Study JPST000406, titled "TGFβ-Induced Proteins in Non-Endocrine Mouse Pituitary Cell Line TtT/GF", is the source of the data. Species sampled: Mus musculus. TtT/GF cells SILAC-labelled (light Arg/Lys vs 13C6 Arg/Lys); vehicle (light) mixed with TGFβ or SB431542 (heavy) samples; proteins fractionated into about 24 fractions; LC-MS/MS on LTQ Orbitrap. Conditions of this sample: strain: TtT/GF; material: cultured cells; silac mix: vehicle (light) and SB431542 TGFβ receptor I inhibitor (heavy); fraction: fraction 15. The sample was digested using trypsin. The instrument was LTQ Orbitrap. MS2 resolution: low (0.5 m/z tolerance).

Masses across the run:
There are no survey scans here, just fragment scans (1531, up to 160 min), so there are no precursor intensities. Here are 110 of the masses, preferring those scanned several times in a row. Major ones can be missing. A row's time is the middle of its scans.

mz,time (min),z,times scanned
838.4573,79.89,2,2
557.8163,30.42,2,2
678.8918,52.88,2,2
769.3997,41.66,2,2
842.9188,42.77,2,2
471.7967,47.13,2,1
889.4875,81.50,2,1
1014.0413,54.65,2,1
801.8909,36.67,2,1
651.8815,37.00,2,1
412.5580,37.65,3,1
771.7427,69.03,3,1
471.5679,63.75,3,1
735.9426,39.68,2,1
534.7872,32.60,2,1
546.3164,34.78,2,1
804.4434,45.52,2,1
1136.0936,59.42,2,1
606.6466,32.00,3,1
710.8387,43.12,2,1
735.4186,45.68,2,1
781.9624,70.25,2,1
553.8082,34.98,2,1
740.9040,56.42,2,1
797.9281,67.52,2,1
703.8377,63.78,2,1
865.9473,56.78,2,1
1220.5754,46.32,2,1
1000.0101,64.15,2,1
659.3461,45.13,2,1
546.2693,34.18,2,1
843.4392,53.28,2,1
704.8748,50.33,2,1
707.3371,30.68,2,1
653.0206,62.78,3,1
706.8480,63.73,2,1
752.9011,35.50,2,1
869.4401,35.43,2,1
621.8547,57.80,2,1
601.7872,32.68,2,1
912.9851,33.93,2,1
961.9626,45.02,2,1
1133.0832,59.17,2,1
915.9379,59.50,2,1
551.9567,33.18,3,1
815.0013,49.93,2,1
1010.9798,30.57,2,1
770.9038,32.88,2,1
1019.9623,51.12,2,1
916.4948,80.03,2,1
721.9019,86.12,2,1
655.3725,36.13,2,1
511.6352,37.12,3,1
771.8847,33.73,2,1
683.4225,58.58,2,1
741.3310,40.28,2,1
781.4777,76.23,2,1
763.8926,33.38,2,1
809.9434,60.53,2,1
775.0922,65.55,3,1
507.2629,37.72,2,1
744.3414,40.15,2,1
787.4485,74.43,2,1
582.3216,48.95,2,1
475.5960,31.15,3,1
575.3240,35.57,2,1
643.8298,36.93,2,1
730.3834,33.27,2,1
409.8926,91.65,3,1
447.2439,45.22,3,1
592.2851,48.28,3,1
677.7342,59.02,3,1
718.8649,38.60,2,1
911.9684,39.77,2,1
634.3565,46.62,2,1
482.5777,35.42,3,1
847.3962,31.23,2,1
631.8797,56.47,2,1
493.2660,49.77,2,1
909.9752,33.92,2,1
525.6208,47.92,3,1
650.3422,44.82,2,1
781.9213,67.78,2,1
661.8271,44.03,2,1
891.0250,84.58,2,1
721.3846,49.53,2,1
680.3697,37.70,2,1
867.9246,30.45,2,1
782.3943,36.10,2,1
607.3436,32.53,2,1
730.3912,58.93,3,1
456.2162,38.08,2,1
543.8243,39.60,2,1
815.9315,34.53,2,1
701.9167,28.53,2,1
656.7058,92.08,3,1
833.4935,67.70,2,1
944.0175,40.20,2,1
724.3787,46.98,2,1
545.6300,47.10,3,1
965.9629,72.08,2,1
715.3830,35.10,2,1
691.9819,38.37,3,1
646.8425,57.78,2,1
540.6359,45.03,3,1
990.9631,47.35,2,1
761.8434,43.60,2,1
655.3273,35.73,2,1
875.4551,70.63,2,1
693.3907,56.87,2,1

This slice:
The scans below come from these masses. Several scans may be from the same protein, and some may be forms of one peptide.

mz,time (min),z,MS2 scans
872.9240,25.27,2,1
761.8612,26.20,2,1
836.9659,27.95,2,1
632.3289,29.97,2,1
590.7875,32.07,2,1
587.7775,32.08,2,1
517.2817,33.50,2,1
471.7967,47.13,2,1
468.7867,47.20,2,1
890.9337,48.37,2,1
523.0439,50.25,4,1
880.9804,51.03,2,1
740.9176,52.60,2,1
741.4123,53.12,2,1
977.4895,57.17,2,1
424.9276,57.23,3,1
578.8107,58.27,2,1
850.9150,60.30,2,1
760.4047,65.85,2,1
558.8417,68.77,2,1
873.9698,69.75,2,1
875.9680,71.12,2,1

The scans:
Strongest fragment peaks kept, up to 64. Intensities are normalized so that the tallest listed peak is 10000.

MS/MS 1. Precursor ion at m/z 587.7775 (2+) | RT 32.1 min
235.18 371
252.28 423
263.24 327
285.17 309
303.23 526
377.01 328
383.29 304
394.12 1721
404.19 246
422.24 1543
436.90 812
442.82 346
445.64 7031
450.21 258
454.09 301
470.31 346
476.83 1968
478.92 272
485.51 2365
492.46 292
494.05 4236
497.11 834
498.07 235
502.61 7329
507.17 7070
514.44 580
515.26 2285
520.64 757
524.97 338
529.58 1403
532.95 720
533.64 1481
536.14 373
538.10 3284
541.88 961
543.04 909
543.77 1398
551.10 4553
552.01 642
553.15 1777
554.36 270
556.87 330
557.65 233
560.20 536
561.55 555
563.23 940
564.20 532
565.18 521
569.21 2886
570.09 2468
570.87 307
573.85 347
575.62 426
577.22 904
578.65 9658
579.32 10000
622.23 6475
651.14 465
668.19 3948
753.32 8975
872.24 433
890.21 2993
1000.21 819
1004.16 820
Explained peaks:
303.23  y_2
394.12  a_4
404.19  b_4-H2O
422.24  b_4
436.90  b_8++ or y_7-H2O++
445.64  y_7++
450.21  y_3
502.61  y_8++
507.17  y_4
536.14  b_5-NH3
538.10  y_9++
553.15  b_5
578.65  precursor-H2O++
622.23  y_5
651.14  b_6-NH3
668.19  b_6
753.32  y_6
890.21  y_7
1000.21  b_9
Candidate: VANHMDGFQR
Estimated probability: 0.99
Other candidates: nothing close

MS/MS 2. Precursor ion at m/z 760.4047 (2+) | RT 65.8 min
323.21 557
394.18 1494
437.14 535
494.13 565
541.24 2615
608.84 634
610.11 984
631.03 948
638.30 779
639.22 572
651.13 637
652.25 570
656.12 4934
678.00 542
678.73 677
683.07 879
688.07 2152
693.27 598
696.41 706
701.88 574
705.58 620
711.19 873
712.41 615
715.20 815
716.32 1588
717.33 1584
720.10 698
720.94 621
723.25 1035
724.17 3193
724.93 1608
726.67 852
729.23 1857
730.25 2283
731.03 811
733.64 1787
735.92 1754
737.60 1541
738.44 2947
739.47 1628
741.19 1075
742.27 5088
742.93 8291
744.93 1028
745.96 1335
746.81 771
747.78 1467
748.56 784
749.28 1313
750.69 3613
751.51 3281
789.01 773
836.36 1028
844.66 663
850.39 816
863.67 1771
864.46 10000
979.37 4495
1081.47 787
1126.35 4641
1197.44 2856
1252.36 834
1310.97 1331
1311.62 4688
Explained peaks:
323.21  b_3
394.18  b_4
494.13  y_4
541.24  b_5
638.30  b_6-H2O
656.12  b_6
749.28  y_7-H2O
864.46  y_8
979.37  y_9
1126.35  y_10
1197.44  y_11
1252.36  b_12
1311.62  y_12
Candidate: AHNAFDPSSVLLSR[+6.0201]
Estimated probability: 0.99
Other candidates: nothing close

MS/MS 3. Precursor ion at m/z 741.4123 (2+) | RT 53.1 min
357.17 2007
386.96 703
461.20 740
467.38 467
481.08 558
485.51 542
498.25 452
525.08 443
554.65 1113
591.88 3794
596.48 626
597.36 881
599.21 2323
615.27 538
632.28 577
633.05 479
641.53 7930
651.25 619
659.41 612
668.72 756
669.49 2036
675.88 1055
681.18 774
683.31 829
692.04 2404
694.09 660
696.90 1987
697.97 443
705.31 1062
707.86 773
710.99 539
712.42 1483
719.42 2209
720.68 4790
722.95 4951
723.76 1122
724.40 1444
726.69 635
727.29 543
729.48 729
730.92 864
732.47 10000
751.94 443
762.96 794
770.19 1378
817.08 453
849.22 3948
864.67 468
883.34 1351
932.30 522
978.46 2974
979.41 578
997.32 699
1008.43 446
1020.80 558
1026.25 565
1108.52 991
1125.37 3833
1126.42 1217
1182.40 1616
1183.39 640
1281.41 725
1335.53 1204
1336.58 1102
Explained peaks:
357.17  y_3 or b_4
591.88  y_10++
599.21  y_5
615.27  b_6-H2O
641.53  y_11++
692.04  y_12++
712.42  y_6
732.47  precursor-H2O++
770.19  b_7
849.22  y_7
883.34  b_8
978.46  y_8
997.32  b_9
1108.52  y_9-NH3 or b_10-NH3
1125.37  y_9
1126.42  y_9 isotope
1182.40  y_10
1183.39  y_10 isotope
1281.41  y_11
1335.53  b_12
1336.58  b_12 isotope
Candidate: VTVGFEHLNQPIK
Estimated probability: 0.99
Other candidates: nothing close

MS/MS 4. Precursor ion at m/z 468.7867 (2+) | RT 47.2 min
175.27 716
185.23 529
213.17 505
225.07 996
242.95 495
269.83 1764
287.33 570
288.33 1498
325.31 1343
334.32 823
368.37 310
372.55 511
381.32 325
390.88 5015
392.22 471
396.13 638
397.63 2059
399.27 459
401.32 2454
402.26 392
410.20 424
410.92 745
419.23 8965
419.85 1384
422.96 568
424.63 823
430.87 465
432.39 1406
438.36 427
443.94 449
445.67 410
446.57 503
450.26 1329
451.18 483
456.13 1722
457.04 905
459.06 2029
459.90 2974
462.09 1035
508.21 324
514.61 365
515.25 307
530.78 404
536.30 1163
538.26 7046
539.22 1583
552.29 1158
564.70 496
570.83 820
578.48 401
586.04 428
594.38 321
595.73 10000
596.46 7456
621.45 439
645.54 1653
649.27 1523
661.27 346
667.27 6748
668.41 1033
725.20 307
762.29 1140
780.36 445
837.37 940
Explained peaks:
269.83  y_4++ or b_3
288.33  y_2
325.31  b_6++ or y_5-H2O++
334.32  y_5++
390.88  y_6++
399.27  b_4
401.32  y_3
402.26  y_3 isotope
419.23  y_7++
459.90  precursor-H2O++
508.21  a_5
536.30  b_5
538.26  y_4
539.22  y_4 isotope
649.27  b_6
667.27  y_5
668.41  y_5 isotope
762.29  b_7
780.36  y_6
837.37  y_7
Candidate: VGIEHLLR
Estimated probability: 0.99
Other candidates: nothing close

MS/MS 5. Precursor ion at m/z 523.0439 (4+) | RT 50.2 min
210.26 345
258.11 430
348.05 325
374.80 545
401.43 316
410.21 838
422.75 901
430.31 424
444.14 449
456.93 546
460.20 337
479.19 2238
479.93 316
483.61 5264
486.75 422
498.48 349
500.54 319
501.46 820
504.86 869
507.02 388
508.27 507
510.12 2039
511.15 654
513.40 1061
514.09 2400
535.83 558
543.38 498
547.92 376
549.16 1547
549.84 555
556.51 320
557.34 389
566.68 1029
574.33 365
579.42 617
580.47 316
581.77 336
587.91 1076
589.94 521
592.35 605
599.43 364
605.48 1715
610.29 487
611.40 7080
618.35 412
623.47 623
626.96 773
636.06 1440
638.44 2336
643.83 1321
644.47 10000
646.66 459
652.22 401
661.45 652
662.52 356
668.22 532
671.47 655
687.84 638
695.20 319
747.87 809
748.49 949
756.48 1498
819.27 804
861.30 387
Explained peaks:
514.09  b_9++
579.42  y_5
580.47  y_5 isotope
605.48  y_10++
638.44  b_6
Candidate: DLPGVRELFEKEPLPPPR
Estimated probability: 0.90
Other candidates: nothing close

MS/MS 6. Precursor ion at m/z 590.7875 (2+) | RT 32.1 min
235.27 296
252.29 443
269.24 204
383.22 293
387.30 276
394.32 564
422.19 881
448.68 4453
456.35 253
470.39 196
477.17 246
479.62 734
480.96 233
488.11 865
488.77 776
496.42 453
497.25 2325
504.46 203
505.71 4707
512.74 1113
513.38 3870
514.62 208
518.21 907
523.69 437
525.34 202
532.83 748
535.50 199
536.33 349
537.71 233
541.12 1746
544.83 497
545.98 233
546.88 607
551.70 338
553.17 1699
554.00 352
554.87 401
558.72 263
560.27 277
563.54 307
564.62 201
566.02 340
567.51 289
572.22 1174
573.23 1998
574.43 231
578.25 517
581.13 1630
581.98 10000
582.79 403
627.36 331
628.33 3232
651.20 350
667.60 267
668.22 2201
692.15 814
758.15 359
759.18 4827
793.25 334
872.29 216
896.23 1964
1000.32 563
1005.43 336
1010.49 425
Against scan 1, this peptide measures about 6.02 Da heavier. The peaks in common include scan 1's b_4, b_5, b_6 and b_9. Shifted by that mass: that scan's y_3 to 456.35, y_4 to 513.38, y_5 to 628.33, y_6 to 759.18, y_7 to 896.23.
Explained peaks:
422.19  b_4
448.68  y_7++
456.35  y_3
505.71  y_8++
513.38  y_4
541.12  y_9++
553.17  b_5
554.00  b_5 isotope
581.98  precursor-H2O++
628.33  y_5
651.20  b_6-NH3
668.22  b_6
759.18  y_6
872.29  b_8
896.23  y_7
1000.32  b_9
1010.49  y_8
Candidate: VANHMDGFQR[+6.0201]
Estimated probability: 0.99
Other candidates: nothing close

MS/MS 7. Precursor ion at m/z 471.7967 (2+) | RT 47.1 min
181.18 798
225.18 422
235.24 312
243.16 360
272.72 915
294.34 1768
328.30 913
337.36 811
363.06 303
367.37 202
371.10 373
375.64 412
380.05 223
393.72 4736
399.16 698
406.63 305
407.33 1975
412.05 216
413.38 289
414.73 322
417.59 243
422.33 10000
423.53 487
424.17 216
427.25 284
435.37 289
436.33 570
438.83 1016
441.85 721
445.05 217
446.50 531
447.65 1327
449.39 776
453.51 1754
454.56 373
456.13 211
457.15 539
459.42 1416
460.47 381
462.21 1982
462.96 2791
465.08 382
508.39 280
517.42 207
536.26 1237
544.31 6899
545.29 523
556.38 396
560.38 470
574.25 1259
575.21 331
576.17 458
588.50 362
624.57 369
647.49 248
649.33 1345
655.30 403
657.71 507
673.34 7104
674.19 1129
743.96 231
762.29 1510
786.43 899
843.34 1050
Relative to scan 4, this peptide measures about 6.02 Da heavier. The peaks in common include that scan's b_4, b_5, b_6 and b_7. Shifted by that mass, divided by the ion's charge: that scan's y_2 to 294.34, y_3 to 407.33, y_4 to 544.31, y_5 to 673.34, y_5++ to 337.36.
Explained peaks:
181.18  y_1
272.72  y_4++
294.34  y_2
328.30  y_5-H2O++
337.36  y_5++
393.72  y_6++
399.16  b_4
407.33  y_3
422.33  y_7++
462.96  precursor-H2O++
536.26  b_5
544.31  y_4
545.29  y_4 isotope
649.33  b_6
655.30  y_5-H2O
673.34  y_5
674.19  y_5 isotope
762.29  b_7
786.43  y_6
843.34  y_7
Candidate: VGIEHLLR[+6.0201]
Estimated probability: 0.99
Other candidates: nothing close

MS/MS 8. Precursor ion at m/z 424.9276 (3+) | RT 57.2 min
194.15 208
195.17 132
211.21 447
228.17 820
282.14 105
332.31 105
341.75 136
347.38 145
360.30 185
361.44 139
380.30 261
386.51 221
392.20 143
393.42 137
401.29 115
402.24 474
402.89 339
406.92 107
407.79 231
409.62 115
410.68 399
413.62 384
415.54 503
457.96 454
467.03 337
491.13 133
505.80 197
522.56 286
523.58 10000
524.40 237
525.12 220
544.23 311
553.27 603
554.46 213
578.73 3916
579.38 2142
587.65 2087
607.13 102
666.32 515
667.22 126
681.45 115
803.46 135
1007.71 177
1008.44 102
Explained peaks:
228.17  b_2
402.24  y_7++
467.03  y_8++
523.58  y_9++
553.27  y_5
554.46  y_5 isotope
578.73  y_10-H2O++ or y_10-NH3++
587.65  y_10++
666.32  y_6
667.22  y_6 isotope
803.46  y_7
Candidate: VQIEHISSLIK[+6.0201]
Estimated probability: 0.99
Other candidates: nothing close

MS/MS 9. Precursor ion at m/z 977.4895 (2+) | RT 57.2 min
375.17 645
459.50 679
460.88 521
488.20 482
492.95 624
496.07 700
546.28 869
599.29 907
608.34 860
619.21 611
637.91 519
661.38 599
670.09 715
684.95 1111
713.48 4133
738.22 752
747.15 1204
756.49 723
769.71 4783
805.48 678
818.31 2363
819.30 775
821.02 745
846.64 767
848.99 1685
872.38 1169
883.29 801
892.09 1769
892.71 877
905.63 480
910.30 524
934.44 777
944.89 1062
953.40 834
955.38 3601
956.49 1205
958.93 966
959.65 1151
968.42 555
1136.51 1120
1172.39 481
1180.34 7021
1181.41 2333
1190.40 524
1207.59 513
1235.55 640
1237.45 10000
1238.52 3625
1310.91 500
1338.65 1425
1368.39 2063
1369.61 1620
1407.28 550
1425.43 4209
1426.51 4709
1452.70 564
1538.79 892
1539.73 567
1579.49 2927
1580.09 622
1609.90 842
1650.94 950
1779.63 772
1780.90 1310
Explained peaks:
375.17  y_3
488.20  y_4
619.21  y_11++
684.95  y_12++
713.48  y_13++
747.15  y_6
769.71  y_14++
805.48  y_15++
818.31  y_7
819.30  y_7 isotope
848.99  y_16++
883.29  y_17-H2O++
892.09  y_17++
955.38  y_8
956.49  y_8 isotope
968.42  precursor-H2O++
1136.51  b_12
1180.34  y_10
1181.41  y_10 isotope
1190.40  b_13-NH3
1207.59  b_13
1237.45  y_11
1238.52  y_11 isotope
1338.65  b_14
1368.39  y_12
1425.43  y_13
1426.51  y_13 isotope
1538.79  y_14
1539.73  y_14 isotope
1579.49  b_16
1609.90  y_15
1779.63  b_18
Candidate: VASSALGMGPQHAMQIAER
Estimated probability: 0.99
Other candidates: nothing close

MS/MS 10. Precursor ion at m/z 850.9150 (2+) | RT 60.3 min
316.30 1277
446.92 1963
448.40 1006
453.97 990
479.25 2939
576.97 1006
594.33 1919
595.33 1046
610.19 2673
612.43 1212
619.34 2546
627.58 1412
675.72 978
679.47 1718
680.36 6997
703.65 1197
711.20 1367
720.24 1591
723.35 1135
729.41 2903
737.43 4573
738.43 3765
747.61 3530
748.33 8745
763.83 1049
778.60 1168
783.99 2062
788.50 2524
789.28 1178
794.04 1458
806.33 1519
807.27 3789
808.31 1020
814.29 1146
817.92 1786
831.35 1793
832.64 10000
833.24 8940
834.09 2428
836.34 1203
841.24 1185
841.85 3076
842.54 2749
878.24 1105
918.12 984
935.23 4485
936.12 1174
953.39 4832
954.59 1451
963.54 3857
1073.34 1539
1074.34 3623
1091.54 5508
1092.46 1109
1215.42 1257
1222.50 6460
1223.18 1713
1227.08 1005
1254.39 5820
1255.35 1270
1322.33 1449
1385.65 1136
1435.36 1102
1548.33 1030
Explained peaks:
316.30  y_2
479.25  b_4
594.33  y_4
610.19  b_5
680.36  y_11++
720.24  b_6-H2O
748.33  y_6
831.35  y_7-H2O
841.85  precursor-H2O++
953.39  b_8
963.54  y_8
1091.54  y_9
1092.46  y_9 isotope
1222.50  y_10
1254.39  b_11
1255.35  b_11 isotope
1385.65  b_12
Candidate: LLDHMQNTPGFMYK[+6.0201]
Estimated probability: 0.99
Other candidates: nothing close

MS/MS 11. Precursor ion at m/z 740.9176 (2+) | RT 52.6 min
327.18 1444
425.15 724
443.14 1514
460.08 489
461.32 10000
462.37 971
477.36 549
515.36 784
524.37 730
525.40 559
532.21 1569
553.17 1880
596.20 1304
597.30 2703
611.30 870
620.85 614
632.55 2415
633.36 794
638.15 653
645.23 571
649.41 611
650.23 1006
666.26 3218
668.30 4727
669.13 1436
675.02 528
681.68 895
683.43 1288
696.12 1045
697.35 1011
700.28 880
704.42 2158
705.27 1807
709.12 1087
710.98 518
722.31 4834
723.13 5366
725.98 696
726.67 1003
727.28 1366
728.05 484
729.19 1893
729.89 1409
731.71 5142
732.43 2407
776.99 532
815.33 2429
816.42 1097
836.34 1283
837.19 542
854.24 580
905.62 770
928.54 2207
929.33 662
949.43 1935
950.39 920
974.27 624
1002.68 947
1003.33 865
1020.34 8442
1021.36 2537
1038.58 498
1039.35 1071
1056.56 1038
Explained peaks:
425.15  b_4
443.14  y_4-H2O
461.32  y_4
462.37  y_4 isotope
532.21  y_5
553.17  b_5
597.30  y_11++
645.23  y_6
666.26  b_6
683.43  y_13++
723.13  b_7
731.71  precursor-H2O++
815.33  y_8
816.42  y_8 isotope
836.34  b_8
837.19  b_8 isotope
928.54  y_9
949.43  b_9
950.39  b_9 isotope
1020.34  b_10
1021.36  b_10 isotope
1038.58  y_10-H2O
1056.56  y_10
Candidate: DTAHQLGLLAPPNK[+6.0201]
Estimated probability: 0.99
Other candidates: nothing close

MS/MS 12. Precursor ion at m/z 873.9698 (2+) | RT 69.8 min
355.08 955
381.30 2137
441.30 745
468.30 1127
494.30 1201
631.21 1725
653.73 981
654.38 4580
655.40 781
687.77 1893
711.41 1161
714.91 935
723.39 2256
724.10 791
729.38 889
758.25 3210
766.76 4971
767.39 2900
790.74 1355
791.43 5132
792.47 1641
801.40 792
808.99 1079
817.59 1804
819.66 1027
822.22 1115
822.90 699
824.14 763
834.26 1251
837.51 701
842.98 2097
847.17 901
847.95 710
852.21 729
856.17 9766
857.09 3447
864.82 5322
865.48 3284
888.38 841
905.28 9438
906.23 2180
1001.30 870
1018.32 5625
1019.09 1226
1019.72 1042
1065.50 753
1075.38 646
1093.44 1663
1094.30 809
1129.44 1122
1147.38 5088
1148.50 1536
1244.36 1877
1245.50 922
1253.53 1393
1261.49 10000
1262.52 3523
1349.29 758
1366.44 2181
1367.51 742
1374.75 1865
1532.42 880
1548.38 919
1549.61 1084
Explained peaks:
355.08  b_4-H2O
381.30  y_3
468.30  b_5-H2O
494.30  y_4
631.21  y_10++
654.38  y_5
655.40  y_5 isotope
687.77  y_11++
723.39  y_12++
729.38  b_7
766.76  y_13++
791.43  y_6
792.47  y_6 isotope
817.59  y_14++
824.14  b_8-H2O
864.82  precursor-H2O++
888.38  y_7-NH3
905.28  y_7
906.23  y_7 isotope
1018.32  y_8
1065.50  a_10
1075.38  b_10-H2O
1093.44  b_10
1094.30  b_10 isotope
1129.44  y_9-H2O
1147.38  y_9
1148.50  y_9 isotope
1253.53  b_11
1261.49  y_10
1262.52  y_10 isotope
1366.44  b_12
1367.51  b_12 isotope
1374.75  y_11
1549.61  b_14-NH3
Candidate: LTSAINELNHC[+57.0215]LSLR[+6.0201]
Estimated probability: 0.99
Other candidates: nothing close

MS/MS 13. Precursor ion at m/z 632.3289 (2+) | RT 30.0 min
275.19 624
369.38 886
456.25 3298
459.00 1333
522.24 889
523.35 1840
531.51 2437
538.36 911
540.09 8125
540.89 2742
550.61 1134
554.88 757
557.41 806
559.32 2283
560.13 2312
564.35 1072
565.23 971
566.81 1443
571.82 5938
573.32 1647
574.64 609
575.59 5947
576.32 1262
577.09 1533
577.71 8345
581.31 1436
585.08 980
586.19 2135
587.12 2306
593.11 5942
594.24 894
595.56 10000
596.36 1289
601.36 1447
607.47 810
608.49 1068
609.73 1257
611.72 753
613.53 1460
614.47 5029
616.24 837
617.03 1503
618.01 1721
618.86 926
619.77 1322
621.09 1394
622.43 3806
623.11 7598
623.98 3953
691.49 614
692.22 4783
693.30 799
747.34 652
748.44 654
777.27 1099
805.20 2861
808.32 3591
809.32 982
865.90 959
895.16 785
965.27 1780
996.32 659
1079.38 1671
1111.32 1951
Explained peaks:
456.25  y_4
459.00  b_4
540.09  y_9++
575.59  y_10++
593.11  y_5
594.24  y_5 isotope
623.11  precursor-H2O++
692.22  y_6
693.30  y_6 isotope
805.20  y_7
808.32  b_7
809.32  b_7 isotope
895.16  b_8
965.27  y_8
996.32  b_9
1079.38  y_9
1111.32  b_10
Candidate: IANC[+57.0215]IVHSTDK[+6.0201]
Estimated probability: 0.99
Other candidates: nothing close

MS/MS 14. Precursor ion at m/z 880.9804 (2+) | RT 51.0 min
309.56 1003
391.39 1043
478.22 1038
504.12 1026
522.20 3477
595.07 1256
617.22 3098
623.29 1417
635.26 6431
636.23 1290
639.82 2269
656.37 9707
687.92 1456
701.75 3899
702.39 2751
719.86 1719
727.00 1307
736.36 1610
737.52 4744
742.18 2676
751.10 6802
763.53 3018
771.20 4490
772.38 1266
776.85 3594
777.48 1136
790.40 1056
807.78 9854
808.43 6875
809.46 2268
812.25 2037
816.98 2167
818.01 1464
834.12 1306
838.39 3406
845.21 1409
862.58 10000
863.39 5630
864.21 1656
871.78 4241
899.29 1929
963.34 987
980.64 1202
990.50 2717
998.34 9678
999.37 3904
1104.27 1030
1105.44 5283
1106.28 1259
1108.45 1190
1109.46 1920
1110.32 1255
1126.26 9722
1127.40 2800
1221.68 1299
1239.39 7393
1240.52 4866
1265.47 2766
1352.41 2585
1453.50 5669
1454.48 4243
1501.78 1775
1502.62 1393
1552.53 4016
Explained peaks:
478.22  y_4-H2O
504.12  b_5-H2O
522.20  b_5
617.22  b_6-H2O
635.26  b_6
636.23  b_6 isotope
656.37  y_5
701.75  b_12++
763.53  b_7
771.20  y_6
772.38  y_6 isotope
776.85  y_13++
807.78  b_14++
812.25  y_14++
845.21  b_8-NH3
862.58  b_8
863.39  b_8 isotope
871.78  precursor-H2O++
899.29  y_7
990.50  b_9
998.34  y_8
999.37  y_8 isotope
1105.44  b_10
1106.28  b_10 isotope
1108.45  y_9-H2O
1109.46  y_9-NH3
1110.32  y_9-NH3 isotope
1126.26  y_9
1127.40  y_9 isotope
1239.39  y_10
1240.52  y_10 isotope
1265.47  b_11
1352.41  y_11
1453.50  y_12
1454.48  y_12 isotope
1501.78  b_13
1502.62  b_13 isotope
1552.53  y_13
Candidate: HAVTLLQVQDC[+57.0215]HVLK
Estimated probability: 0.99
Other candidates: nothing close

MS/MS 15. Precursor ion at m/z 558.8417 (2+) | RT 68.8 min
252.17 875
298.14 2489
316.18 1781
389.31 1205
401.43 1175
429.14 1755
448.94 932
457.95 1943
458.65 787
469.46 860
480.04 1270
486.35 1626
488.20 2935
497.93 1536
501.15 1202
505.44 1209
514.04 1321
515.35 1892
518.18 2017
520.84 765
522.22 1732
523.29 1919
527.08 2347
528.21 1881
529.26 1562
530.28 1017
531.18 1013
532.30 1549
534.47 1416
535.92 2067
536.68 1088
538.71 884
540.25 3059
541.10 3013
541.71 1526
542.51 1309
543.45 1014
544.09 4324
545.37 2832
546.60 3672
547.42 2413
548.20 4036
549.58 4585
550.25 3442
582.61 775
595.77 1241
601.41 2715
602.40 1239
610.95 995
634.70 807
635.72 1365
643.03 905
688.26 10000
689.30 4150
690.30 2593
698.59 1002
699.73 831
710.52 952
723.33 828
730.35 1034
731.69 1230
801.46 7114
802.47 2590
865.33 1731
Explained peaks:
252.17  y_2
298.14  b_3-H2O
316.18  b_3
389.31  y_3
429.14  b_4
457.95  y_8++
488.20  y_4
549.58  precursor-H2O++
601.41  y_5
602.40  y_5 isotope
688.26  y_6
689.30  y_6 isotope
801.46  y_7
802.47  y_7 isotope
865.33  b_8
Candidate: DSILSIVHVK[+6.0201]
Estimated probability: 0.99
Other candidates: nothing close

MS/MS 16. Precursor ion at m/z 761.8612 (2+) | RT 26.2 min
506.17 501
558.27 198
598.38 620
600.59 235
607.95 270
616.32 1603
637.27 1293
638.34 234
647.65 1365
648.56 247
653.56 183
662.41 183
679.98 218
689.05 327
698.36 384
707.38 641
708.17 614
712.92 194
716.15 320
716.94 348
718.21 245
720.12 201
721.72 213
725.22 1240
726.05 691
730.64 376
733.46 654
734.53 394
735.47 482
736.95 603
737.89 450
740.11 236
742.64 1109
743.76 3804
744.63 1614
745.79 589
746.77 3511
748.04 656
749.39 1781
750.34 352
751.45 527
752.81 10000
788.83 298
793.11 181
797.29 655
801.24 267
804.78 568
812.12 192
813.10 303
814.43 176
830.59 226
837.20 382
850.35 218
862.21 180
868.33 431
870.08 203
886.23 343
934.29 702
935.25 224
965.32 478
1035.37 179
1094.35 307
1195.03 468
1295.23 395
Explained peaks:
637.27  y_7
638.34  y_7 isotope
647.65  y_12++
698.36  a_6
752.81  precursor-H2O++
797.29  y_8
868.33  b_7-H2O
886.23  b_7
934.29  y_9
935.25  y_9 isotope
965.32  b_8-H2O
Candidate: EVVC[+57.0215]THC[+57.0215]PTGTAGK[+6.0201]
Estimated probability: 0.75
Other candidates: nothing close

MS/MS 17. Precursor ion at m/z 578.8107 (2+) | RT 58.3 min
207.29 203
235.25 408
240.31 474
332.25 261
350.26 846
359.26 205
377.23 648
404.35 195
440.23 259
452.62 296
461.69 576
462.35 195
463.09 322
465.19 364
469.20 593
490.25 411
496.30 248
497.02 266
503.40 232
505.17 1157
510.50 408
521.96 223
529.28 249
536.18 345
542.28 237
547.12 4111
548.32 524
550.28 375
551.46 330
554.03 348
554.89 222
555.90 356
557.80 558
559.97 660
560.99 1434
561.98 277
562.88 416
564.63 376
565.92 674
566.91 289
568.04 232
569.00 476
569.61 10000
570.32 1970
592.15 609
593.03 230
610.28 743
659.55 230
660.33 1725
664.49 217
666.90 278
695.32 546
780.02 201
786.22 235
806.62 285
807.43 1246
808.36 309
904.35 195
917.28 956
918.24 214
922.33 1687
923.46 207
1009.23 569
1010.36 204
Explained peaks:
350.26  b_3
359.26  y_3-H2O
377.23  y_3
469.20  a_4
490.25  y_4
497.02  b_4
505.17  y_9++
529.28  y_5-H2O
547.12  y_5
569.61  precursor-H2O++
592.15  b_5-H2O
593.03  b_5-H2O isotope
610.28  b_5
660.33  y_6
807.43  y_7
808.36  y_7 isotope
904.35  y_8-H2O
917.28  b_8
918.24  b_8 isotope
922.33  y_8
923.46  y_8 isotope
Candidate: FSDFLGLHSK[+6.0201]
Estimated probability: 0.99
Other candidates: nothing close

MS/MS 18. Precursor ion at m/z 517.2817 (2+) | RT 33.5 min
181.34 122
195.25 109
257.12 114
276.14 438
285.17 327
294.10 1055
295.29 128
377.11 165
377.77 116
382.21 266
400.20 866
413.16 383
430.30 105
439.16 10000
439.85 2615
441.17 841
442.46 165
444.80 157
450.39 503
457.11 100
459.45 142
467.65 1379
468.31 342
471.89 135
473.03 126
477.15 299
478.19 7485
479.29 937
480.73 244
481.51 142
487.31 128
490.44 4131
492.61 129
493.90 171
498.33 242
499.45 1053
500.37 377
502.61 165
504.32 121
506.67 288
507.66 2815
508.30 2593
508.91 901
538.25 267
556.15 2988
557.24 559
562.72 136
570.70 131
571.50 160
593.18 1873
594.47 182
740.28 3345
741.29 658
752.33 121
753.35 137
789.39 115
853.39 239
Explained peaks:
276.14  b_3-H2O
294.10  b_3
413.16  a_4
439.16  y_7++
441.17  b_4
467.65  y_8++
478.19  y_4
479.29  y_4 isotope
508.30  precursor-H2O++
538.25  b_5-H2O
556.15  b_5
557.24  b_5 isotope
593.18  y_5
740.28  y_6
741.29  y_6 isotope
853.39  b_8
Candidate: VGHFDPVTR[+6.0201]
Estimated probability: 0.99
Other candidates: nothing close

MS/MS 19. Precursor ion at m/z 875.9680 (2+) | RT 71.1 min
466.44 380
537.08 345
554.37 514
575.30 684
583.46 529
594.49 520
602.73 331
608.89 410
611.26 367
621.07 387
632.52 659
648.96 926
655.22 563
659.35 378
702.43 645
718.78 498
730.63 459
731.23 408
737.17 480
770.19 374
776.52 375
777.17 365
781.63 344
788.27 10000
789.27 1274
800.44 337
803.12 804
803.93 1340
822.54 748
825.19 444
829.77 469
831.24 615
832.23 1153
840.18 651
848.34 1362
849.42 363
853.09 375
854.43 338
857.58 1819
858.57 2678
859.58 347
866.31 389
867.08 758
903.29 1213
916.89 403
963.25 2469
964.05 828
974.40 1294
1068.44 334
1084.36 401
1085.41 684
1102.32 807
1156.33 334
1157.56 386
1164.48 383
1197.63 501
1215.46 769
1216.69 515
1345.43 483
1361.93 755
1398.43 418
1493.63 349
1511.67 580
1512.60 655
Explained peaks:
537.08  y_5-NH3
770.19  y_7-H2O
777.17  b_6
788.27  y_7
789.27  y_7 isotope
831.24  b_7-NH3
848.34  b_7
849.42  b_7 isotope
903.29  y_8
963.25  b_8
964.05  b_8 isotope
974.40  y_9
1084.36  y_10-H2O
1085.41  y_10-NH3
1102.32  y_10
1215.46  y_11
1345.43  y_12-NH3
1398.43  b_12
1493.63  b_13-H2O
1511.67  b_13
1512.60  b_13 isotope
Candidate: LFQFLQADPHNSLSK[+6.0201]
Estimated probability: 0.99
Other candidates: nothing close

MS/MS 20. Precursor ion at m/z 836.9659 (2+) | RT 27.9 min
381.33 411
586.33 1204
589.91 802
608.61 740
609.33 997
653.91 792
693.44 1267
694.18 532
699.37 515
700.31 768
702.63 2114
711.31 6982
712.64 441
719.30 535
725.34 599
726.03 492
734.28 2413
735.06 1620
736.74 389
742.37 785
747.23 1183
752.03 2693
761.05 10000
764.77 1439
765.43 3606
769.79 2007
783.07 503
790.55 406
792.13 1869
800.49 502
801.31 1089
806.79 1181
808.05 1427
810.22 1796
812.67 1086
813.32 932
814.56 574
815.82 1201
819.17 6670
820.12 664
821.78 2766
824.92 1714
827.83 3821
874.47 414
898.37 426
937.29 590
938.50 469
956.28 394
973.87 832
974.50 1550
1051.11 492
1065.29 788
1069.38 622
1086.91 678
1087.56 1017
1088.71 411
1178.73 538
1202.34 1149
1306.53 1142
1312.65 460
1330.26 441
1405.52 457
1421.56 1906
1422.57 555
Explained peaks:
586.33  b_5
589.91  b_10++
699.37  b_6
711.31  b_12++
719.30  y_6-NH3
734.28  y_12++
761.05  b_13++ or y_13-H2O++
769.79  y_13++
827.83  precursor-H2O++
937.29  b_8
956.28  y_8-H2O
974.50  y_8
1065.29  b_9
1069.38  y_9-H2O
1087.56  y_9
1088.71  y_9 isotope
1202.34  y_10
1306.53  b_11
1312.65  y_11-H2O
1421.56  b_12
1422.57  b_12 isotope
Candidate: K[+6.0201]AHQDIHTQLQDVK[+6.0201]
Estimated probability: 0.99
Other candidates: nothing close

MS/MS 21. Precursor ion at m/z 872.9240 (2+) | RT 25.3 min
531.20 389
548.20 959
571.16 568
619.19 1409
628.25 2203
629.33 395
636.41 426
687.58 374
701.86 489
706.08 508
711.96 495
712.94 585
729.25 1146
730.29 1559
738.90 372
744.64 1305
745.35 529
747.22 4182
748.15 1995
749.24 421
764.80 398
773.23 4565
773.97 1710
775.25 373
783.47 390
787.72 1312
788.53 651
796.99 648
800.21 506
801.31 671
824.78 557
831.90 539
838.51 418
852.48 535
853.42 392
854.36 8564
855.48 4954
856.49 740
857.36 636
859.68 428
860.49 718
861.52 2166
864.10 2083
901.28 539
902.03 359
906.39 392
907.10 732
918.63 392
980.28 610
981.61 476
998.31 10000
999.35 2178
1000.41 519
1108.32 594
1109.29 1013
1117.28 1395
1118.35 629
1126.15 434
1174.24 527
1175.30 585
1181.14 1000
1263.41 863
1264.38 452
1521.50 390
Explained peaks:
571.16  y_5
619.19  b_6
628.25  y_6
629.33  y_6 isotope
729.25  b_7-H2O
730.29  b_7-NH3
744.64  y_14++
747.22  b_7
748.15  b_7 isotope
773.23  y_15++
787.72  b_16-H2O++
864.10  precursor-H2O++
980.28  y_10-H2O
998.31  y_10
999.35  y_10 isotope
1108.32  y_11-H2O
1117.28  b_11
1118.35  b_11 isotope
1174.24  b_12
1263.41  y_12
1264.38  y_12 isotope
1521.50  b_15
Candidate: AQGPQHQPGSEGPSYAK[+6.0201]
Estimated probability: 0.99
Other candidates: nothing close

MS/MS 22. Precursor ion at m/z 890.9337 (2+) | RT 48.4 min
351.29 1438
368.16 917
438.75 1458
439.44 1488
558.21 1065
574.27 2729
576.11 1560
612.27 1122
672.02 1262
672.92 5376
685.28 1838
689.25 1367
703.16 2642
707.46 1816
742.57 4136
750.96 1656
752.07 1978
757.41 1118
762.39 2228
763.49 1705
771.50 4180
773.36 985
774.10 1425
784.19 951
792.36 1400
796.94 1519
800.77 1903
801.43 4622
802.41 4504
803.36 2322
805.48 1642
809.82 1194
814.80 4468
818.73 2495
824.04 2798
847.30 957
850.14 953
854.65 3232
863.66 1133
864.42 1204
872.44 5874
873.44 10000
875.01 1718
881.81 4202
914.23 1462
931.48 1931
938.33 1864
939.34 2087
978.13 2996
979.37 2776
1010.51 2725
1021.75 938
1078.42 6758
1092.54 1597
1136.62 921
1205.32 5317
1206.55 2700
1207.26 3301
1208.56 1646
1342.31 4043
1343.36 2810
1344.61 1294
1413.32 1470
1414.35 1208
Explained peaks:
368.16  y_3
558.21  y_5-H2O
574.27  b_5
576.11  y_5
672.92  y_11++
689.25  y_6
703.16  b_6
771.50  b_13++
814.80  b_14++
850.14  b_7
881.81  precursor-H2O++
914.23  y_8-NH3
931.48  y_8
978.13  b_8
1078.42  y_9
1205.32  b_10
1207.26  y_10
1342.31  b_11
1343.36  b_11 isotope
1413.32  b_12
1414.35  b_12 isotope
Candidate: FSAMHEFQNLHAQSK[+6.0201]
Estimated probability: 0.99
Other candidates: nothing close

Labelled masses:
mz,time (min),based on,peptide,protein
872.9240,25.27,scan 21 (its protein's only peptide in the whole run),AQGPQHQPGSEGPSYAK[+6.0201],Timm50 (rests on one peptide)
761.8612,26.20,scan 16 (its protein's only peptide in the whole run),EVVC[+57.0215]THC[+57.0215]PTGTAGK[+6.0201] (uncertain),"Lamc1, if the peptide is right (rests on one peptide)"
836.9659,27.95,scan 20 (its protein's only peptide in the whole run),K[+6.0201]AHQDIHTQLQDVK[+6.0201],Golim4 (rests on one peptide)
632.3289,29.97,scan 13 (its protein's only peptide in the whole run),IANC[+57.0215]IVHSTDK[+6.0201],Ppp6r3 (rests on one peptide)
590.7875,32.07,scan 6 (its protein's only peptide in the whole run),VANHMDGFQR[+6.0201],Sacm1l (rests on one peptide)
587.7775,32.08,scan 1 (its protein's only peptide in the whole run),VANHMDGFQR,Sacm1l (rests on one peptide)
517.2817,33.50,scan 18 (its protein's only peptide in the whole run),VGHFDPVTR[+6.0201],Stub1 (rests on one peptide)
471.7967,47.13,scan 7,VGIEHLLR[+6.0201],Col6a3
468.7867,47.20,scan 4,VGIEHLLR,Col6a3
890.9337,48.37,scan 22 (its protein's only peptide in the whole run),FSAMHEFQNLHAQSK[+6.0201],Gys1 (rests on one peptide)
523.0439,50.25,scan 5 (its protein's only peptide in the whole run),DLPGVRELFEKEPLPPPR,Isy1 (rests on one peptide)
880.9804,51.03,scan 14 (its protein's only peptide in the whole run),HAVTLLQVQDC[+57.0215]HVLK,Mrpl3 (rests on one peptide)
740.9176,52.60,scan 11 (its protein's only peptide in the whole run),DTAHQLGLLAPPNK[+6.0201],Osmr (rests on one peptide)
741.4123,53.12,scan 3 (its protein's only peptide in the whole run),VTVGFEHLNQPIK,Tmem181a (rests on one peptide)
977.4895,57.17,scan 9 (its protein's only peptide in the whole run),VASSALGMGPQHAMQIAER,Top3b (rests on one peptide)
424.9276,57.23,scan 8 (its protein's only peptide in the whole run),VQIEHISSLIK[+6.0201],Psmd11 (rests on one peptide)
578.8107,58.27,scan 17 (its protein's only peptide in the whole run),FSDFLGLHSK[+6.0201],Snx2 (rests on one peptide)
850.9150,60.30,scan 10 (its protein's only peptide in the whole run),LLDHMQNTPGFMYK[+6.0201],Ddx18 (rests on one peptide)
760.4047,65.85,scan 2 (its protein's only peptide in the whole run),AHNAFDPSSVLLSR[+6.0201],Prcp (rests on one peptide)
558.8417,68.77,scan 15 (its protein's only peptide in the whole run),DSILSIVHVK[+6.0201],Spag9 (rests on one peptide)
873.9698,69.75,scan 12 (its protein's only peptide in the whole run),LTSAINELNHC[+57.0215]LSLR[+6.0201],Eprs1 (rests on one peptide)
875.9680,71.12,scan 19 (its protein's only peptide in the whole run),LFQFLQADPHNSLSK[+6.0201],Edc4 (rests on one peptide)